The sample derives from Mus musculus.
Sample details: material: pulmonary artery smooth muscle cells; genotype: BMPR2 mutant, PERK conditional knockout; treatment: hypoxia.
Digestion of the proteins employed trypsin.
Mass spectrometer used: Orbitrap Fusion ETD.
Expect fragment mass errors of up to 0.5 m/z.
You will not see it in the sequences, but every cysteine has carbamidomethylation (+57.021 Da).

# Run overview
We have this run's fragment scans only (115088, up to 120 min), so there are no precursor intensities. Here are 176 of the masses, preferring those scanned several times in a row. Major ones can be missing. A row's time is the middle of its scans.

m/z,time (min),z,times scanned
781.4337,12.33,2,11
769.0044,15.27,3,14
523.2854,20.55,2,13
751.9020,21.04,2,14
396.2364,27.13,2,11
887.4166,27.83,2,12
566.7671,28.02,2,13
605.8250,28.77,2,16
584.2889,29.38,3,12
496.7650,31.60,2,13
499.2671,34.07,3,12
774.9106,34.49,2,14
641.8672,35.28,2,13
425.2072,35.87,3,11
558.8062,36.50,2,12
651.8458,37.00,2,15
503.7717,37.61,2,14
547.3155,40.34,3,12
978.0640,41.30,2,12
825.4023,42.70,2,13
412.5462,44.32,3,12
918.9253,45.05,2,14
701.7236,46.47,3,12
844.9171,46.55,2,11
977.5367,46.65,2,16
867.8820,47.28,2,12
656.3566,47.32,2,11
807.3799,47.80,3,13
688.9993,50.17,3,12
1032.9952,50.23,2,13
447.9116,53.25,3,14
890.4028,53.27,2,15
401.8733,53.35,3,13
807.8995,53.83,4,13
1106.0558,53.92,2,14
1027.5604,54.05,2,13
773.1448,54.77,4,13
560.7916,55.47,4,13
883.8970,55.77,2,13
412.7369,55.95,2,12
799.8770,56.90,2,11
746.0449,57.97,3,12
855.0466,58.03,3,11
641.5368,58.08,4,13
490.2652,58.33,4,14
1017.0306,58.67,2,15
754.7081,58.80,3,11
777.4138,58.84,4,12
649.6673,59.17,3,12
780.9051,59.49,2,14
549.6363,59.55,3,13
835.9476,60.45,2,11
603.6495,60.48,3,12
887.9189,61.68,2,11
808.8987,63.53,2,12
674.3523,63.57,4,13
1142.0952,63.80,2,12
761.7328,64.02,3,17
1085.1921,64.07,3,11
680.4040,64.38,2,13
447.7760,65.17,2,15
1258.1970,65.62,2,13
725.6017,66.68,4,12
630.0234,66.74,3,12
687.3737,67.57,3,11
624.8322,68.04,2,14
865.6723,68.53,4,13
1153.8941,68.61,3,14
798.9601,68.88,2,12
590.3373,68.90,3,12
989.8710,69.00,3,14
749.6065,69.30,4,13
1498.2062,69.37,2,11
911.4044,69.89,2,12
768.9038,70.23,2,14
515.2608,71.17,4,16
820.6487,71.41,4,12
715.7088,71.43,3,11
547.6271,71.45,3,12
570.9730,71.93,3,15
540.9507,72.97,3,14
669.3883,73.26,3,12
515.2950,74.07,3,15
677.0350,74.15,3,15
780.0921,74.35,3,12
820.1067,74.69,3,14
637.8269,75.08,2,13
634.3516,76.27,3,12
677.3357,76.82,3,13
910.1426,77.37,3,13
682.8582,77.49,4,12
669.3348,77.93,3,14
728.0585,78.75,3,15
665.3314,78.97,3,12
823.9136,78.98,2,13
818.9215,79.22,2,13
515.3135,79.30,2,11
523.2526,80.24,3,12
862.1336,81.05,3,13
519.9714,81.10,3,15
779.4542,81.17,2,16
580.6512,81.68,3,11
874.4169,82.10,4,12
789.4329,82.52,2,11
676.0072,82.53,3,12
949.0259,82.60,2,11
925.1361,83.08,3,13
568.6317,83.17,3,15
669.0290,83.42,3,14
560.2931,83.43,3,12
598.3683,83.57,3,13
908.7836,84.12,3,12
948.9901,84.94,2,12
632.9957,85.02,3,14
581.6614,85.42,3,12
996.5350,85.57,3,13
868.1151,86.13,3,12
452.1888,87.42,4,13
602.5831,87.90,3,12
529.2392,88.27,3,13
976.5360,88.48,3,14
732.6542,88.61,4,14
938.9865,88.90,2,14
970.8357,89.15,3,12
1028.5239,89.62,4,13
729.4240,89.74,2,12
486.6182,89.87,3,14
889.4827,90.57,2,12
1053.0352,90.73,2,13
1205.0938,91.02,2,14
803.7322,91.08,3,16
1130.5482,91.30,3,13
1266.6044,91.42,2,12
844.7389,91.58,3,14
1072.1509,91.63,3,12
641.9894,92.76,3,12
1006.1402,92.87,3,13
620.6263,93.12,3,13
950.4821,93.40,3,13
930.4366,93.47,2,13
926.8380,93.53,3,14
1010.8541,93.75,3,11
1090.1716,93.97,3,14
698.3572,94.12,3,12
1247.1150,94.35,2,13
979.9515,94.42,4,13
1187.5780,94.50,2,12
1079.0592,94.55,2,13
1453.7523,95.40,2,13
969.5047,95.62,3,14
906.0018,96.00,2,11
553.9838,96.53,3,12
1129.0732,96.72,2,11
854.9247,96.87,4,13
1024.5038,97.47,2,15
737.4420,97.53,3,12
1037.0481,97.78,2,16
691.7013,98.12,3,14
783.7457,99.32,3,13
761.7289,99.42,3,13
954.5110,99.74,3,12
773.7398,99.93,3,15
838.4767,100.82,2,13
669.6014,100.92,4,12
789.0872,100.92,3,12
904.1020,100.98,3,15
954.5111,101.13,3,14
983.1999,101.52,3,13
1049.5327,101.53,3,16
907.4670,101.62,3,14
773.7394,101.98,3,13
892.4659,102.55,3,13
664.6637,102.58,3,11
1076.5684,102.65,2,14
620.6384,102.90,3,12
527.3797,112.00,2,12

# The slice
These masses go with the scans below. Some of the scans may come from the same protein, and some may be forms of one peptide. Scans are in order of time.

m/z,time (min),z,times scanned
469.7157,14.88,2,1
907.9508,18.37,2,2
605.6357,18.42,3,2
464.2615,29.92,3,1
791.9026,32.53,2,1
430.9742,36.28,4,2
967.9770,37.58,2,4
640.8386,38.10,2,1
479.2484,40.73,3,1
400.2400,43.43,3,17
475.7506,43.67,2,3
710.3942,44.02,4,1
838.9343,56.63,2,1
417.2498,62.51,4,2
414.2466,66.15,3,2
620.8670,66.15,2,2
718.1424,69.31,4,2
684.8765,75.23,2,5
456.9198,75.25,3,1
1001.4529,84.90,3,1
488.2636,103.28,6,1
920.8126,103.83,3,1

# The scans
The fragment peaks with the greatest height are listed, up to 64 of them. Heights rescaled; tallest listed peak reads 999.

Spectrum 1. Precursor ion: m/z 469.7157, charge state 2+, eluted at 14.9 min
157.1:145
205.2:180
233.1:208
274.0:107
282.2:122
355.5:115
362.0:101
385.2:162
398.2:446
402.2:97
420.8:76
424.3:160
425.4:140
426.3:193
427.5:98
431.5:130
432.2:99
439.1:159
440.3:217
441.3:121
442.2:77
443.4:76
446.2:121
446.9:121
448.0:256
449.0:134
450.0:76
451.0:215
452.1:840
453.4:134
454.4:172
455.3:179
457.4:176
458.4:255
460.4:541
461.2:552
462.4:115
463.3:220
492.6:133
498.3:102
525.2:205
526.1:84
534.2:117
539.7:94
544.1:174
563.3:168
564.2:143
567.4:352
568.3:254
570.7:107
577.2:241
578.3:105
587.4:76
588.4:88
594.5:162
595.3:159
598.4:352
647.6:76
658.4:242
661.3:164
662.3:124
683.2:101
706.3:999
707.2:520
Peak annotations:
  157.1 y1-H2O
  205.2 a2
  233.1 b2
  362.0 b3
  460.4 precursor-H2O(2+)
  577.2 y5
  578.3 y5 iso1
  706.3 y6
  707.2 y6 iso1
Peptide call: TMESDSLR
ID confidence: probable
Close rivals: nothing close
Source protein: Toll-like receptor 7 (Tlr7, P58681)

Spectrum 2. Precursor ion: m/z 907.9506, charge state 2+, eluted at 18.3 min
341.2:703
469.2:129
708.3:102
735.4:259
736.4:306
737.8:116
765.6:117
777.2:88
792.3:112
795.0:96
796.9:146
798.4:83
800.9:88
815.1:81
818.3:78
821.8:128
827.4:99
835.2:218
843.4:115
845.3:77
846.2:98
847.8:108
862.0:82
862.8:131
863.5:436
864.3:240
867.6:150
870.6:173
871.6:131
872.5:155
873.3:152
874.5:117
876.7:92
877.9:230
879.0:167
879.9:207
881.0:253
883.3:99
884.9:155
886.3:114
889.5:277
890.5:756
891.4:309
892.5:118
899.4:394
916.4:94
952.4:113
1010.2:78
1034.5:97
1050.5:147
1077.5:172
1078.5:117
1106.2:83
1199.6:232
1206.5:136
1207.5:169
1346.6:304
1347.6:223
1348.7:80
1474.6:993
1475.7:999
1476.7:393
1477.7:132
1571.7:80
Peak annotations:
  341.2 y3
  469.2 y4
  735.4 y6
  736.4 y12(2+)
  845.3 y7-H2O
  863.5 y7
  899.4 precursor-H2O(2+)
  952.4 b8
  1077.5 y9
  1078.5 y9 iso1
  1199.6 b10-H2O
  1206.5 y10
  1346.6 b11
  1347.6 b11 iso1
  1474.6 b12
  1475.7 b12 iso1
  1571.7 b13
Peptide call: SQETYETLKHEKPPQ
ID confidence: secure
Close rivals: nothing close
Source protein: High affinity immunoglobulin epsilon receptor subunit gamma (Fcer1g, P20491)

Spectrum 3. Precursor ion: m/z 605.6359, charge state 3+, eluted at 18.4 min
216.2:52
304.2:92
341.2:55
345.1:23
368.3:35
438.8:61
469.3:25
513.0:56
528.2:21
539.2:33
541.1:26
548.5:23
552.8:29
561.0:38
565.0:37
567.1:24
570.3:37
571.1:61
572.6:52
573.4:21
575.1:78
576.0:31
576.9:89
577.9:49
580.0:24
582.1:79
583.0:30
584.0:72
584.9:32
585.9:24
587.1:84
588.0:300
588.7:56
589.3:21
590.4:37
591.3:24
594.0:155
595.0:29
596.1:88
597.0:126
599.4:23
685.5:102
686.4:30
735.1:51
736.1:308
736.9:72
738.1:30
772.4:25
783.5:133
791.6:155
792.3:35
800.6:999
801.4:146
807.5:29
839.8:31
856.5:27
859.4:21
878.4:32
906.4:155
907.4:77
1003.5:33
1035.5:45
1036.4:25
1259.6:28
The same neutral mass as scan 2, at another charge and at about the same time. Shared peaks include that scan's y3, y4 and y12(2+).
Peak annotations:
  216.2 b2
  341.2 y3
  345.1 b3
  469.3 y4
  576.9 y14(3+)
  685.5 y11(2+)
  736.1 y12(2+)
  791.6 y13-H2O(2+)
  800.6 y13(2+)
Peptide call: SQETYETLKHEKPPQ
ID confidence: secure
Close rivals: nothing close
Source protein: High affinity immunoglobulin epsilon receptor subunit gamma (Fcer1g, P20491)

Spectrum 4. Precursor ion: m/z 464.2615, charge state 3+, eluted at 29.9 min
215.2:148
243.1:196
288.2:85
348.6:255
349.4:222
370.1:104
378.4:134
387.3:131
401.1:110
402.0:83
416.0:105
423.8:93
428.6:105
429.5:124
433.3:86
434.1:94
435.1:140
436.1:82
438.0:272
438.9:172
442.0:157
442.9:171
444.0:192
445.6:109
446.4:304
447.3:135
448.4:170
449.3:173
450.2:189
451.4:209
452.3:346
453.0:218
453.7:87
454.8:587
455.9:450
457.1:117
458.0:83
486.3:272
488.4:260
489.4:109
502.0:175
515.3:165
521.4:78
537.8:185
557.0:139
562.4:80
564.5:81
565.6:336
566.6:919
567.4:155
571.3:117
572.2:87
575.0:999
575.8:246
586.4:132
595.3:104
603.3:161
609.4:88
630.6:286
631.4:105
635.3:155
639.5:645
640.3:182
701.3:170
Peak annotations:
  215.2 a2
  243.1 b2
  288.2 y2
  387.3 y3
  446.4 y7(2+)
  452.3 b7(2+)
  488.4 y4
  489.4 y4 iso1
  575.0 y9(2+)
  635.3 y5
  639.5 y10(2+)
Peptide call: IEQEQKFTVIR
ID confidence: secure
Close rivals: nothing close
Source protein: Plasma membrane calcium-transporting ATPase 1 (Atp2b1, G5E829)

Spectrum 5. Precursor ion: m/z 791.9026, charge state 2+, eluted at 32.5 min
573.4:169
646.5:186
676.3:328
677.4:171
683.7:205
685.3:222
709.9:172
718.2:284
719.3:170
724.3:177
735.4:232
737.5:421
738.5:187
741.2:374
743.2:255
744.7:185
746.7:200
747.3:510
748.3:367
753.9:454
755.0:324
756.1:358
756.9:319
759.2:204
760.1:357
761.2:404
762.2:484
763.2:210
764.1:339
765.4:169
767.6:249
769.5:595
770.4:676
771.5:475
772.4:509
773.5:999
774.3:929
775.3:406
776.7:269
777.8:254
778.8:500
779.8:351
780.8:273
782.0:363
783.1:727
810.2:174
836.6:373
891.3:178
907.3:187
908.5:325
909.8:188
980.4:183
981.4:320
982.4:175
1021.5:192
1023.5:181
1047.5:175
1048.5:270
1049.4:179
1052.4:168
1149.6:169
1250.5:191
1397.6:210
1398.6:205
Peak annotations:
  676.3 y6
  677.4 y6 iso1
  737.5 b7
  738.5 b7 iso1
  747.3 y7
  783.1 precursor-H2O(2+)
  836.6 b8
  907.3 b9
  1048.5 y10
  1049.4 y10 iso1
  1149.6 y11
  1250.5 y12
  1397.6 y13
  1398.6 y13 iso1
Peptide call: GKFTTSDVAAIETDK
ID confidence: secure
Close rivals: nothing close
Source protein: Hexokinase-1 (Hk1, P17710)

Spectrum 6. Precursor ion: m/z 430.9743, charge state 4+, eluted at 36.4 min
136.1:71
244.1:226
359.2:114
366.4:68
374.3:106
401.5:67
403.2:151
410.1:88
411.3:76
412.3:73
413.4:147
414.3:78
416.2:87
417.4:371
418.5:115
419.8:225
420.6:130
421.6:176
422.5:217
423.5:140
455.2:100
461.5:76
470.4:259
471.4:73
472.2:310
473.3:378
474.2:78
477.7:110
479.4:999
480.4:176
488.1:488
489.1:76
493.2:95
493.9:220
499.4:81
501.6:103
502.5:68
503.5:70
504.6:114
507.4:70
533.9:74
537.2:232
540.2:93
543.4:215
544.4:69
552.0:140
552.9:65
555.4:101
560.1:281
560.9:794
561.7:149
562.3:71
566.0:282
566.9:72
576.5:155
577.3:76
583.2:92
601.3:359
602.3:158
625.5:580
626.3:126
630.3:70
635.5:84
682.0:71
Peak annotations:
  136.1 Y immonium
  244.1 y2
  359.2 y3
  417.4 b10(3+)
  455.2 b11(3+) or y4-NH3
  472.2 y4
  479.4 b8(2+) or y12(3+)
  543.4 b4
  544.4 b4 iso1
  560.9 b9(2+)
  601.3 y5
  602.3 y5 iso1
  625.5 b10(2+)
  630.3 b5
  682.0 b11(2+)
Peptide call: ERKESLDVYELDPK
ID confidence: secure
Close rivals: nothing close
Source protein: Acid ceramidase (Asah1, Q9WV54)

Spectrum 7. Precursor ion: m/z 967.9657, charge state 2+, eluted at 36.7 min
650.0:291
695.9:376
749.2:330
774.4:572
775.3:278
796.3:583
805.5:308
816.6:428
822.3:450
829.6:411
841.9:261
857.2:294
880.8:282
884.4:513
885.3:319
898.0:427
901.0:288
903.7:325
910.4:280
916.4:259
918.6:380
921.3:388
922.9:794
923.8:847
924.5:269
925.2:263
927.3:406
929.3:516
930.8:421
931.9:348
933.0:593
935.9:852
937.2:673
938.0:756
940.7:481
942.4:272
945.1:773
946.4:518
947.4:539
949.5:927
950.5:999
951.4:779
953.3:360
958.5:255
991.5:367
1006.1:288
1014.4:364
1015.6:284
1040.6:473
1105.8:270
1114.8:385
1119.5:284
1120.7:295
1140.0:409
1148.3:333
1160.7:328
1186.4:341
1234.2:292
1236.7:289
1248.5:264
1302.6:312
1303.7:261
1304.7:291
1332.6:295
Peak annotations:
  695.9 y11(2+)
  929.3 b9
  1119.5 y9
  1186.4 b11
Peptide call: GTADVTRDLQEMKEEGR
ID confidence: probable
Close rivals: nothing close
Source protein: Solute carrier family 2, facilitated glucose transporter member 1 (Slc2a1, P17809)

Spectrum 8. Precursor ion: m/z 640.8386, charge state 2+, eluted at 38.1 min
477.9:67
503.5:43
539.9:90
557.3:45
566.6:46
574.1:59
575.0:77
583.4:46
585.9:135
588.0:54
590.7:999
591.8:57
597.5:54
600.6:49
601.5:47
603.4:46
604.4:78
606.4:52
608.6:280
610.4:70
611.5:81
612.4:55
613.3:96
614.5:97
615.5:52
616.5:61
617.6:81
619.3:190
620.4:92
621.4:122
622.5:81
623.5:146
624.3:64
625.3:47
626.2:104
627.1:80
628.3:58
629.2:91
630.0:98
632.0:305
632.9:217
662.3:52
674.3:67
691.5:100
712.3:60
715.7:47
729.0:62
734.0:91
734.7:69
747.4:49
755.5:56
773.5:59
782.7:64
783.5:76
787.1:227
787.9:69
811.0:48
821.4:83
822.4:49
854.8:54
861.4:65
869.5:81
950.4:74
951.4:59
Peak annotations:
  539.9 y9(2+)
  621.4 y5
  632.0 precursor-H2O(2+)
  773.5 b7
  821.4 y7
  822.4 y7 iso1
  950.4 y8
Peptide call: MAKESLLFEGR
ID confidence: probable
Close rivals: nothing close
Source protein: Hexokinase-1 (Hk1, P17710)

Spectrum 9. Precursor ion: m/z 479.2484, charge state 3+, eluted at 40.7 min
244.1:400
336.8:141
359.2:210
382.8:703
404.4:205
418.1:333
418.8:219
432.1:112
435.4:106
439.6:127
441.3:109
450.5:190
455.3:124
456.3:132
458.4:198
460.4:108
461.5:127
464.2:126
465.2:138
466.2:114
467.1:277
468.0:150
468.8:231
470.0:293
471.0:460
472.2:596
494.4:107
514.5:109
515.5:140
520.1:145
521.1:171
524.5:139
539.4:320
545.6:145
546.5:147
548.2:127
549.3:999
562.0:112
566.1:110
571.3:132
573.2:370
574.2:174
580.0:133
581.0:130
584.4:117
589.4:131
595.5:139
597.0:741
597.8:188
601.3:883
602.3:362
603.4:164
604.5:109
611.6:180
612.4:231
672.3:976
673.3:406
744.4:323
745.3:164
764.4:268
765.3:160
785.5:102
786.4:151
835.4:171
Against scan 6, the neutral mass is about 285.14 Da lighter. Shared peaks include scan 6's y2, y3, y4 and y5. Moved by the same mass, divided by the ion's charge: scan 6's b9(2+) to 418.1 (b7(2+) here), b11(2+) to 539.4 (b9(2+) here).
Peak annotations:
  244.1 y2
  336.8 b6(2+)
  359.2 y3
  382.8 y6(2+)
  418.1 b7(2+)
  432.1 y7(2+)
  472.2 y4
  539.4 b9(2+)
  546.5 y9(2+)
  573.2 b5
  574.2 b5 iso1
  597.0 b10(2+)
  601.3 y5
  602.3 y5 iso1
  672.3 b6
  673.3 b6 iso1
  764.4 y6
  765.3 y6 iso1
  835.4 b7
Peptide call: KESLDVYELDPK
ID confidence: secure
Close rivals: nothing close
Source protein: Acid ceramidase (Asah1, Q9WV54)

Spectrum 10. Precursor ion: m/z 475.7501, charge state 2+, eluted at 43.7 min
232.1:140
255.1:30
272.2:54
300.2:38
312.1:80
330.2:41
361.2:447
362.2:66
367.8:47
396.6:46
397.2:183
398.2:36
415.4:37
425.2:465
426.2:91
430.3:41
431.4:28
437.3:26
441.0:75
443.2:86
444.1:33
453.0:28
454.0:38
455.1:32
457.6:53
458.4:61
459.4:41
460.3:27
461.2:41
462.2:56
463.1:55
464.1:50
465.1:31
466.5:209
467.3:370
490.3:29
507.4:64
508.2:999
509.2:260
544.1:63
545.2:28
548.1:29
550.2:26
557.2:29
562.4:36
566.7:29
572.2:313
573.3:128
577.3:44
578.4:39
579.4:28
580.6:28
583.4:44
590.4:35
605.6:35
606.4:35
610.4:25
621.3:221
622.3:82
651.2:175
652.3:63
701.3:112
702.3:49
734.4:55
Peak annotations:
  232.1 y2
  312.1 b3-H2O
  330.2 b3
  361.2 y3
  362.2 y3 iso1
  425.2 b4-H2O
  426.2 b4-H2O iso1
  443.2 b4
  444.1 b4 iso1
  466.5 precursor-H2O(2+)
  490.3 y4-H2O
  508.2 y4
  509.2 y4 iso1
  572.2 b5-H2O
  573.3 b5-H2O iso1
  621.3 y5
  622.3 y5 iso1
  701.3 b6-H2O
  702.3 b6-H2O iso1
  734.4 y6
Peptide call: ESLLFEGR
ID confidence: secure
Close rivals: nothing close
Source protein: Hexokinase-1 (Hk1, P17710)

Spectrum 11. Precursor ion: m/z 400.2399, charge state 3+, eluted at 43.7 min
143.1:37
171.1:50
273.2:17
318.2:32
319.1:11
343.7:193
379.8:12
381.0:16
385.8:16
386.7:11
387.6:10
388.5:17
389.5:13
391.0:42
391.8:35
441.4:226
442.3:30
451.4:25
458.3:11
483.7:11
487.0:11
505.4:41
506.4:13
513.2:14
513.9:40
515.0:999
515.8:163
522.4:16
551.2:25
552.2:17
Peak annotations:
  171.1 b2
  343.7 y8(3+)
  441.4 b4
  442.3 b4 iso1
  515.0 y8(2+)
Peptide call: GLNRIQTQIR
ID confidence: uncertain
Close rivals: nothing close
Source protein: Plasma membrane calcium-transporting ATPase 1 (Atp2b1, G5E829) (or a close relative), if the peptide is right

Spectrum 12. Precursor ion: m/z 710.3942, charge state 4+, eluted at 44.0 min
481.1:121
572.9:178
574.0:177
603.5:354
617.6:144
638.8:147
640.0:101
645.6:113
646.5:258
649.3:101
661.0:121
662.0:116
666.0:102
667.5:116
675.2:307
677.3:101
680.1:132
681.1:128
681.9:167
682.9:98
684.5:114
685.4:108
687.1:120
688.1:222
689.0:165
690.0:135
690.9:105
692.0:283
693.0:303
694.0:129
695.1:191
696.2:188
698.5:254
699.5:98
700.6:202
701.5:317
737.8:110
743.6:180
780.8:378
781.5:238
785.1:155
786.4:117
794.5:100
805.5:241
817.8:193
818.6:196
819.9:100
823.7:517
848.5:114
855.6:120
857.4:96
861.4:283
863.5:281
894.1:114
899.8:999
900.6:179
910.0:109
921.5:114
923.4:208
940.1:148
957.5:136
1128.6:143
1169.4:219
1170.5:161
Peak annotations:
  603.5 b16(3+)
  693.0 y13(2+)
  780.8 y21(3+)
  805.5 y15(2+)
  823.7 y22(3+)
  863.5 y8
  899.8 y24(3+)
  940.1 b17(2+)
  1128.6 y11
Peptide call: AADLQIQMTKEPQKKPAPSQALLFGK
ID confidence: secure
Close rivals: nothing close
Source protein: Branched-chain-amino-acid aminotransferase, mitochondrial (Bcat2, O35855)

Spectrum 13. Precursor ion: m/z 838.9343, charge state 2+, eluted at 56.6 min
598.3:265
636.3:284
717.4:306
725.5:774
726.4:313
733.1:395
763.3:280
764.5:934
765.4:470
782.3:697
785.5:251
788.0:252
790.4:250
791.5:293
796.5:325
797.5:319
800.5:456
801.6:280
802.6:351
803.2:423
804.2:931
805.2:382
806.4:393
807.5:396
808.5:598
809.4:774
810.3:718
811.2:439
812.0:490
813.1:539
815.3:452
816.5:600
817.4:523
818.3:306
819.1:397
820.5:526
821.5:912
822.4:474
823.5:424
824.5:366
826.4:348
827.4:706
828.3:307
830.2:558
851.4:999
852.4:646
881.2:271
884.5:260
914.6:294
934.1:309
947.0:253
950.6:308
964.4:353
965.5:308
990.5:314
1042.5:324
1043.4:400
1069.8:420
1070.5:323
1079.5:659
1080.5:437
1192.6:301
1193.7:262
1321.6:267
Peak annotations:
  598.3 b5
  636.3 y5
  725.5 y12(2+)
  764.5 y6
  765.4 y6 iso1
  826.4 b7
  830.2 precursor-H2O(2+)
  851.4 y7
  852.4 y7 iso1
  964.4 y8
  1079.5 y9
  1080.5 y9 iso1
  1192.6 y10
  1193.7 y10 iso1
  1321.6 y11
Peptide call: NLQELDLSQNYLAR
ID confidence: secure
Close rivals: nothing close
Source protein: Toll-like receptor 7 (Tlr7, P58681)

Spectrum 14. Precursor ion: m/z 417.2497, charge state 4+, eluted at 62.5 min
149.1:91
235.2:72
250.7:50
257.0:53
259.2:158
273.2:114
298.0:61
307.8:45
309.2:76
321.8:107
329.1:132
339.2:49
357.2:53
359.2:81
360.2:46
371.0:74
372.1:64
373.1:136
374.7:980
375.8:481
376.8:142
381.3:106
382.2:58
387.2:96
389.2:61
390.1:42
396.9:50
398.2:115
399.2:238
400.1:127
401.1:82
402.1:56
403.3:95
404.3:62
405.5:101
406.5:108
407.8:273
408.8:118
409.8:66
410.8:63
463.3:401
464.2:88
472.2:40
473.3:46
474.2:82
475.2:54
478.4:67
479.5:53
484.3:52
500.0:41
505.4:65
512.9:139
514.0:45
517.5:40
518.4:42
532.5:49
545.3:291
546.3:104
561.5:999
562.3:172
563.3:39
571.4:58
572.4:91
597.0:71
Peak annotations:
  273.2 b5(2+)
  321.8 b6(2+)
  374.7 y10(3+)
  389.2 y4
  463.3 y8(2+)
  474.2 b4
  512.9 y9(2+)
  545.3 b5
  546.3 b5 iso1
  561.5 y10(2+)
Peptide call: TKIMAPVYFILGGKK
ID confidence: secure
Close rivals: nothing close
Source protein: Acid ceramidase (Asah1, Q9WV54)

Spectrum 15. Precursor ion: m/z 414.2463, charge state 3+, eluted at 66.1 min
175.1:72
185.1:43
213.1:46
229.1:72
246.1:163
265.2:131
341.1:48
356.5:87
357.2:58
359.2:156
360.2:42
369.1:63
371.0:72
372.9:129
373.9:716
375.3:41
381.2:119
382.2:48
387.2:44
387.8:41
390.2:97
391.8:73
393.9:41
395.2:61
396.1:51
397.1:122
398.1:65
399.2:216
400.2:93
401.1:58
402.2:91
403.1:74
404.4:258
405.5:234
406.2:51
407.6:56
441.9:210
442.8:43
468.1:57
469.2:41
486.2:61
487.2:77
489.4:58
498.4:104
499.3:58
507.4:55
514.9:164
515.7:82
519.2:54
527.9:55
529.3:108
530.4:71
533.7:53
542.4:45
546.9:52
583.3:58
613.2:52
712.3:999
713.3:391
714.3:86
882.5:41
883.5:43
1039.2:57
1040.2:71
Peak annotations:
  175.1 y1
  185.1 a2
  213.1 b2
  229.1 y2-NH3
  246.1 y2
  265.2 y5(2+)
  341.1 y3-H2O
  356.5 b7(2+)
  359.2 y3
  360.2 y3 iso1
  387.2 y7(2+)
  399.2 y4-NH3
  404.4 b8-H2O(2+)
  441.9 b9(2+)
  468.1 b5
  498.4 b10(2+)
  514.9 y10(2+)
  529.3 y5
  583.3 b6
  712.3 b7
  713.3 b7 iso1
  882.5 b9
Peptide call: VLAALDELGLAR
ID confidence: secure
Close rivals: nothing close
Source protein: Steryl-sulfatase (Sts, P50427)

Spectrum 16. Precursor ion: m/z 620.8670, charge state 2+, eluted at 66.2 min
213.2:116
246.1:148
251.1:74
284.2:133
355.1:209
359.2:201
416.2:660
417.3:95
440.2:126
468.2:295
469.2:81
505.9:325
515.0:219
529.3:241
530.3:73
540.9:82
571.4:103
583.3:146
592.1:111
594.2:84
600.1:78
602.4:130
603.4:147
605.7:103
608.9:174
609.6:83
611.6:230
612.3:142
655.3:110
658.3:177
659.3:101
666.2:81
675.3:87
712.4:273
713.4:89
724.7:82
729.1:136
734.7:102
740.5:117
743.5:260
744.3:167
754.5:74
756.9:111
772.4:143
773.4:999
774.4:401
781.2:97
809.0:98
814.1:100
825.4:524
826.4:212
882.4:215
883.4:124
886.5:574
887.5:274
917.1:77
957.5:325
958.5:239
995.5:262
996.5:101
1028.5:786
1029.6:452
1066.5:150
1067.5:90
Same neutral mass as scan 15, in a different charge state and at about the same time. Shared peaks include that scan's b5, b6, b7, b9, y2, y3, y5 and y10(2+).
Peak annotations:
  213.2 b2
  246.1 y2
  284.2 b3
  355.1 b4
  359.2 y3
  416.2 y4
  417.3 y4 iso1
  440.2 a5
  468.2 b5
  469.2 b5 iso1
  505.9 y10-H2O(2+)
  515.0 y10(2+)
  529.3 y5
  530.3 y5 iso1
  571.4 y11(2+)
  583.3 b6
  658.3 y6
  712.4 b7
  713.4 b7 iso1
  773.4 y7
  774.4 y7 iso1
  825.4 b8
  826.4 b8 iso1
  882.4 b9
  883.4 b9 iso1
  886.5 y8
  887.5 y8 iso1
  957.5 y9
  958.5 y9 iso1
  995.5 b10
  996.5 b10 iso1
  1028.5 y10
  1029.6 y10 iso1
  1066.5 b11
  1067.5 b11 iso1
Peptide call: VLAALDELGLAR
ID confidence: secure
Close rivals: nothing close
Source protein: Steryl-sulfatase (Sts, P50427)

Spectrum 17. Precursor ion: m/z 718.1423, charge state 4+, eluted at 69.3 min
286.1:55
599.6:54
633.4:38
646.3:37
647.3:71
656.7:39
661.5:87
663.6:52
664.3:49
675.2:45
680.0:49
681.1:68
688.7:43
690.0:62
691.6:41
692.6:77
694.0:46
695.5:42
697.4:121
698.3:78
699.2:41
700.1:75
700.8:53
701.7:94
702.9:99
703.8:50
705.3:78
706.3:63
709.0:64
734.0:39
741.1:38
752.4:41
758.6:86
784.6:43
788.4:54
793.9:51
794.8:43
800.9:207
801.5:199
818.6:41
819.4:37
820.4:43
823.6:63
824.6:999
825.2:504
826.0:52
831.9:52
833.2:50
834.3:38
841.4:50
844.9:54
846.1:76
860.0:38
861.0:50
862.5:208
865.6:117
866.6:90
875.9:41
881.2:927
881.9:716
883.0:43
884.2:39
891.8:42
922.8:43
Peak annotations:
  286.1 b3
  800.9 b16(2+) or y22(3+)
  824.6 y23(3+)
  862.5 y24(3+)
  881.2 y25(3+)
Peptide call: DLGLAQDSATSTKTPILLGSLAHQIYR
ID confidence: uncertain
Close rivals: nothing close
Source protein: 3-hydroxyisobutyrate dehydrogenase, mitochondrial (Hibadh, Q99L13), if the peptide is right

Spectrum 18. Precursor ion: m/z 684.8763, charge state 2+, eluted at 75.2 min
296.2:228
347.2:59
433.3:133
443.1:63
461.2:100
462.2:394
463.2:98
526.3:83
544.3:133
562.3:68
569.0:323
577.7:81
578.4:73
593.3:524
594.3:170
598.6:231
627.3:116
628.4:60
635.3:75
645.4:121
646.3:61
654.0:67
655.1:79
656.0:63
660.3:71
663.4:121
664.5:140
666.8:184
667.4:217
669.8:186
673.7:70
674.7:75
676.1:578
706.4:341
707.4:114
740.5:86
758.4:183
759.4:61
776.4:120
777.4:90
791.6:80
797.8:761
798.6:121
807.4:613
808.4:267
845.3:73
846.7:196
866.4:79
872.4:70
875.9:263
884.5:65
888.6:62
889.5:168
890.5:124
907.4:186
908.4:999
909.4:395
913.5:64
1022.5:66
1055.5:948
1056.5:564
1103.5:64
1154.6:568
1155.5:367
Peak annotations:
  296.2 b3-H2O
  347.2 y3
  433.3 a4
  443.1 b4-H2O
  461.2 b4
  462.2 y4
  463.2 y4 iso1
  544.3 b5-H2O
  562.3 b5
  577.7 y10(2+)
  593.3 y5
  594.3 y5 iso1
  635.3 a6
  645.4 b6-H2O
  663.4 b6
  676.1 precursor-H2O(2+)
  706.4 y6
  707.4 y6 iso1
  758.4 b7-H2O
  776.4 b7
  807.4 y7
  808.4 y7 iso1
  889.5 b8-H2O
  907.4 b8
  908.4 y8
  909.4 y8 iso1
  1022.5 b9
  1055.5 y9
  1056.5 y9 iso1
  1103.5 b10-H2O
  1154.6 y10
  1155.5 y10 iso1
Peptide call: LTVFTTLMDVTK
ID confidence: secure
Close rivals: nothing close
Source protein: Acid ceramidase (Asah1, Q9WV54)

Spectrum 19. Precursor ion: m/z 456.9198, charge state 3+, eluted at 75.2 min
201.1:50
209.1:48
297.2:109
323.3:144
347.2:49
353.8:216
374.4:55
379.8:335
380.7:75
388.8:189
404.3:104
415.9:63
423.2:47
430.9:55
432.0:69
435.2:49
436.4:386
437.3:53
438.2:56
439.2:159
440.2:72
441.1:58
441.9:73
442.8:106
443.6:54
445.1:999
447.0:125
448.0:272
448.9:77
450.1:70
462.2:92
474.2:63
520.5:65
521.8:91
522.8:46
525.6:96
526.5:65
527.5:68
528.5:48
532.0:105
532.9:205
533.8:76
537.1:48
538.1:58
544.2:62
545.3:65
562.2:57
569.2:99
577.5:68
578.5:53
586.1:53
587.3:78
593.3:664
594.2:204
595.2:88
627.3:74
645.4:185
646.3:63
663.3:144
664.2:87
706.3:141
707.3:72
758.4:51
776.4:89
Same neutral mass as scan 18, in a different charge state and at about the same time. Recurring here: scan 18's b5, b6, b7, y3, y4, y5 and y6.
Peak annotations:
  297.2 y5(2+)
  323.3 b6-H2O(2+)
  347.2 y3
  353.8 y6(2+)
  379.8 b7-H2O(2+)
  388.8 b7(2+)
  404.3 y7(2+)
  445.1 b8-H2O(2+) or y4-NH3
  462.2 y4
  544.2 b5-H2O
  562.2 b5
  593.3 y5
  594.2 y5 iso1
  663.3 b6
  706.3 y6
  707.3 y6 iso1
  758.4 b7-H2O
  776.4 b7
Peptide call: LTVFTTLMDVTK
ID confidence: secure
Close rivals: nothing close
Source protein: Acid ceramidase (Asah1, Q9WV54)

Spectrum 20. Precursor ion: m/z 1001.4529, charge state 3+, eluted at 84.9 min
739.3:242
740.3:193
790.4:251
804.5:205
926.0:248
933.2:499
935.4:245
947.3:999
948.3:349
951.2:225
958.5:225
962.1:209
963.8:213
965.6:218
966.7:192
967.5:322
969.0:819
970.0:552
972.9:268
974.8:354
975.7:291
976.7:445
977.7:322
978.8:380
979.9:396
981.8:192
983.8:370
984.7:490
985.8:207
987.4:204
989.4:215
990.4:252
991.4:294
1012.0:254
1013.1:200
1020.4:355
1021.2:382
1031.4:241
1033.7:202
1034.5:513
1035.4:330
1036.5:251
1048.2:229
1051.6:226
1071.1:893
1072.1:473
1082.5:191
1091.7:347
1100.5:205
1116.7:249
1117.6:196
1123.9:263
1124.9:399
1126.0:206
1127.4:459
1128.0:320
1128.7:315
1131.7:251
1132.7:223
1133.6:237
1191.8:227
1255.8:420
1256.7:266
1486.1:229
Peak annotations:
  804.5 b8
  947.3 y8
  948.3 y8 iso1
  978.8 b17(2+)
  1128.0 y19(2+)
  1191.8 b21(2+)
Peptide call: FRDGLSAGCWVENCMDGVDIVMDNLK with an M+1 precursor
ID confidence: uncertain
Close rivals: nothing close
Source protein: WD repeat- and FYVE domain-containing protein 4 (Wdfy4, E9Q2M9), if the peptide is right

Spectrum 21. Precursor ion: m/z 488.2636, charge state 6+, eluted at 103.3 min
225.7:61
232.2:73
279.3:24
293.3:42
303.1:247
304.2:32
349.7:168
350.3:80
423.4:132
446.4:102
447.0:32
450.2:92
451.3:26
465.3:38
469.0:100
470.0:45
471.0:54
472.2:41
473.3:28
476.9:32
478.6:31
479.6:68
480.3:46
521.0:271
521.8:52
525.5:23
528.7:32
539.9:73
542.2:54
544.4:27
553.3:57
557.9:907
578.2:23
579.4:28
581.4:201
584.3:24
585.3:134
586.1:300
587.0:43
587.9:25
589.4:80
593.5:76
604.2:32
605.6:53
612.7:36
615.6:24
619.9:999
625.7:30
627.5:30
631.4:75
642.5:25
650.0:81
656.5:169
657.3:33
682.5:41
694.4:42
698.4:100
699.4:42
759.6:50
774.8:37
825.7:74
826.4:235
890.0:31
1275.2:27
Peak annotations:
  232.2 y2
  303.1 y3
  349.7 b6(2+)
  423.4 b7(2+)
  450.2 y4
  451.3 y4 iso1
  585.3 b5
  586.1 y6-H2O
  587.0 y6-H2O iso1
  604.2 y6
  656.5 y18(3+)
  698.4 b6
  699.4 b6 iso1
Peptide call: ARPFLLFLSFLHVHTAHFADPGFAGR
ID confidence: secure
Close rivals: nothing close
Source protein: Steryl-sulfatase (Sts, P50427)

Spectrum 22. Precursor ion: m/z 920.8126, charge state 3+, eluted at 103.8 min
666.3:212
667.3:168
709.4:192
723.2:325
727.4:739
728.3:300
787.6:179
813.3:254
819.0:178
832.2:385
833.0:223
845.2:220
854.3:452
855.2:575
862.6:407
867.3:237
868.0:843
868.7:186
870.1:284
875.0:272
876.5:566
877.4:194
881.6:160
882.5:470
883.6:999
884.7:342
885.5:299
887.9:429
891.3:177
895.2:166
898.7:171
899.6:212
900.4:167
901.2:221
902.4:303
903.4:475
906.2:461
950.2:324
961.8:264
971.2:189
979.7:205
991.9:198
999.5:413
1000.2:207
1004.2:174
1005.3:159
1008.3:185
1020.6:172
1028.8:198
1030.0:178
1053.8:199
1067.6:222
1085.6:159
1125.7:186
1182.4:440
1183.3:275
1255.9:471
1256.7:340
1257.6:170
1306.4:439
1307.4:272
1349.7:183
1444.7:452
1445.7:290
Peak annotations:
  709.4 b8-H2O
  727.4 b8
  728.3 b8 iso1
  906.2 b18(2+)
  950.2 y7
  979.7 b19(2+)
  1125.7 b21(2+)
  1182.4 b22(2+)
  1255.9 b23(2+)
  1306.4 b24(2+)
  1349.7 b14
Peptide call: GIADVTGIPLGEIISFNIFYELFTM
ID confidence: uncertain
Close rivals: nothing close
Source protein: Acid ceramidase (Asah1, Q9WV54), if the peptide is right

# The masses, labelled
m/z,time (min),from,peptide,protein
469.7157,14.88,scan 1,TMESDSLR,Tlr7
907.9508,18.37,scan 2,SQETYETLKHEKPPQ,Fcer1g
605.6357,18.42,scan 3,SQETYETLKHEKPPQ,Fcer1g
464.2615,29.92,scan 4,IEQEQKFTVIR,Atp2b1
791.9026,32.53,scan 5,GKFTTSDVAAIETDK,Hk1
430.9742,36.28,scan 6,ERKESLDVYELDPK,Asah1
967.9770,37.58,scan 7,GTADVTRDLQEMKEEGR,Slc2a1
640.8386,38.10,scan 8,MAKESLLFEGR,Hk1
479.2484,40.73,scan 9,KESLDVYELDPK,Asah1
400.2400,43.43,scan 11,GLNRIQTQIR (uncertain),"Atp2b1 (or a close relative), if the peptide is right"
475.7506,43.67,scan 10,ESLLFEGR,Hk1
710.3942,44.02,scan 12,AADLQIQMTKEPQKKPAPSQALLFGK,Bcat2
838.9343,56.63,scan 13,NLQELDLSQNYLAR,Tlr7
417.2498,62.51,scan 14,TKIMAPVYFILGGKK,Asah1
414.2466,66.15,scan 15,VLAALDELGLAR,Sts
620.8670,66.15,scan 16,VLAALDELGLAR,Sts
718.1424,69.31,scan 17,DLGLAQDSATSTKTPILLGSLAHQIYR (uncertain),"Hibadh, if the peptide is right"
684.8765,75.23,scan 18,LTVFTTLMDVTK,Asah1
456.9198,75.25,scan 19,LTVFTTLMDVTK,Asah1
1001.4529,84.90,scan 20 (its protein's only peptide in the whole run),FRDGLSAGCWVENCMDGVDIVMDNLK with an M+1 precursor (only a guess),"Wdfy4, if the peptide is right (rests on one peptide)"
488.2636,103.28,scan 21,ARPFLLFLSFLHVHTAHFADPGFAGR,Sts
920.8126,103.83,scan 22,GIADVTGIPLGEIISFNIFYELFTM (uncertain),"Asah1, if the peptide is right"

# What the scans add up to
- Scans 1 and 13: 2 peptides of Toll-like receptor 7 (Tlr7, P58681). These scans cover residues 315-328 and 616-623 of its 1050 residues.
- Scans 5, 8 and 10: 3 peptides of Hexokinase-1 (Hk1, P17710). These scans cover residues 369-379 and 388-402 of its 974 residues.
- Scans 6, 9, 14, 18 and 19: 4 peptides of Acid ceramidase (Asah1, Q9WV54). These scans cover residues 272-286, 296-309 and 366-377 of its 394 residues. Scan 22 may belong here too.
- Scans 15, 16 and 21: 2 peptides of Steryl-sulfatase (Sts, P50427). These scans cover residues 285-310 and 330-341 of its 624 residues.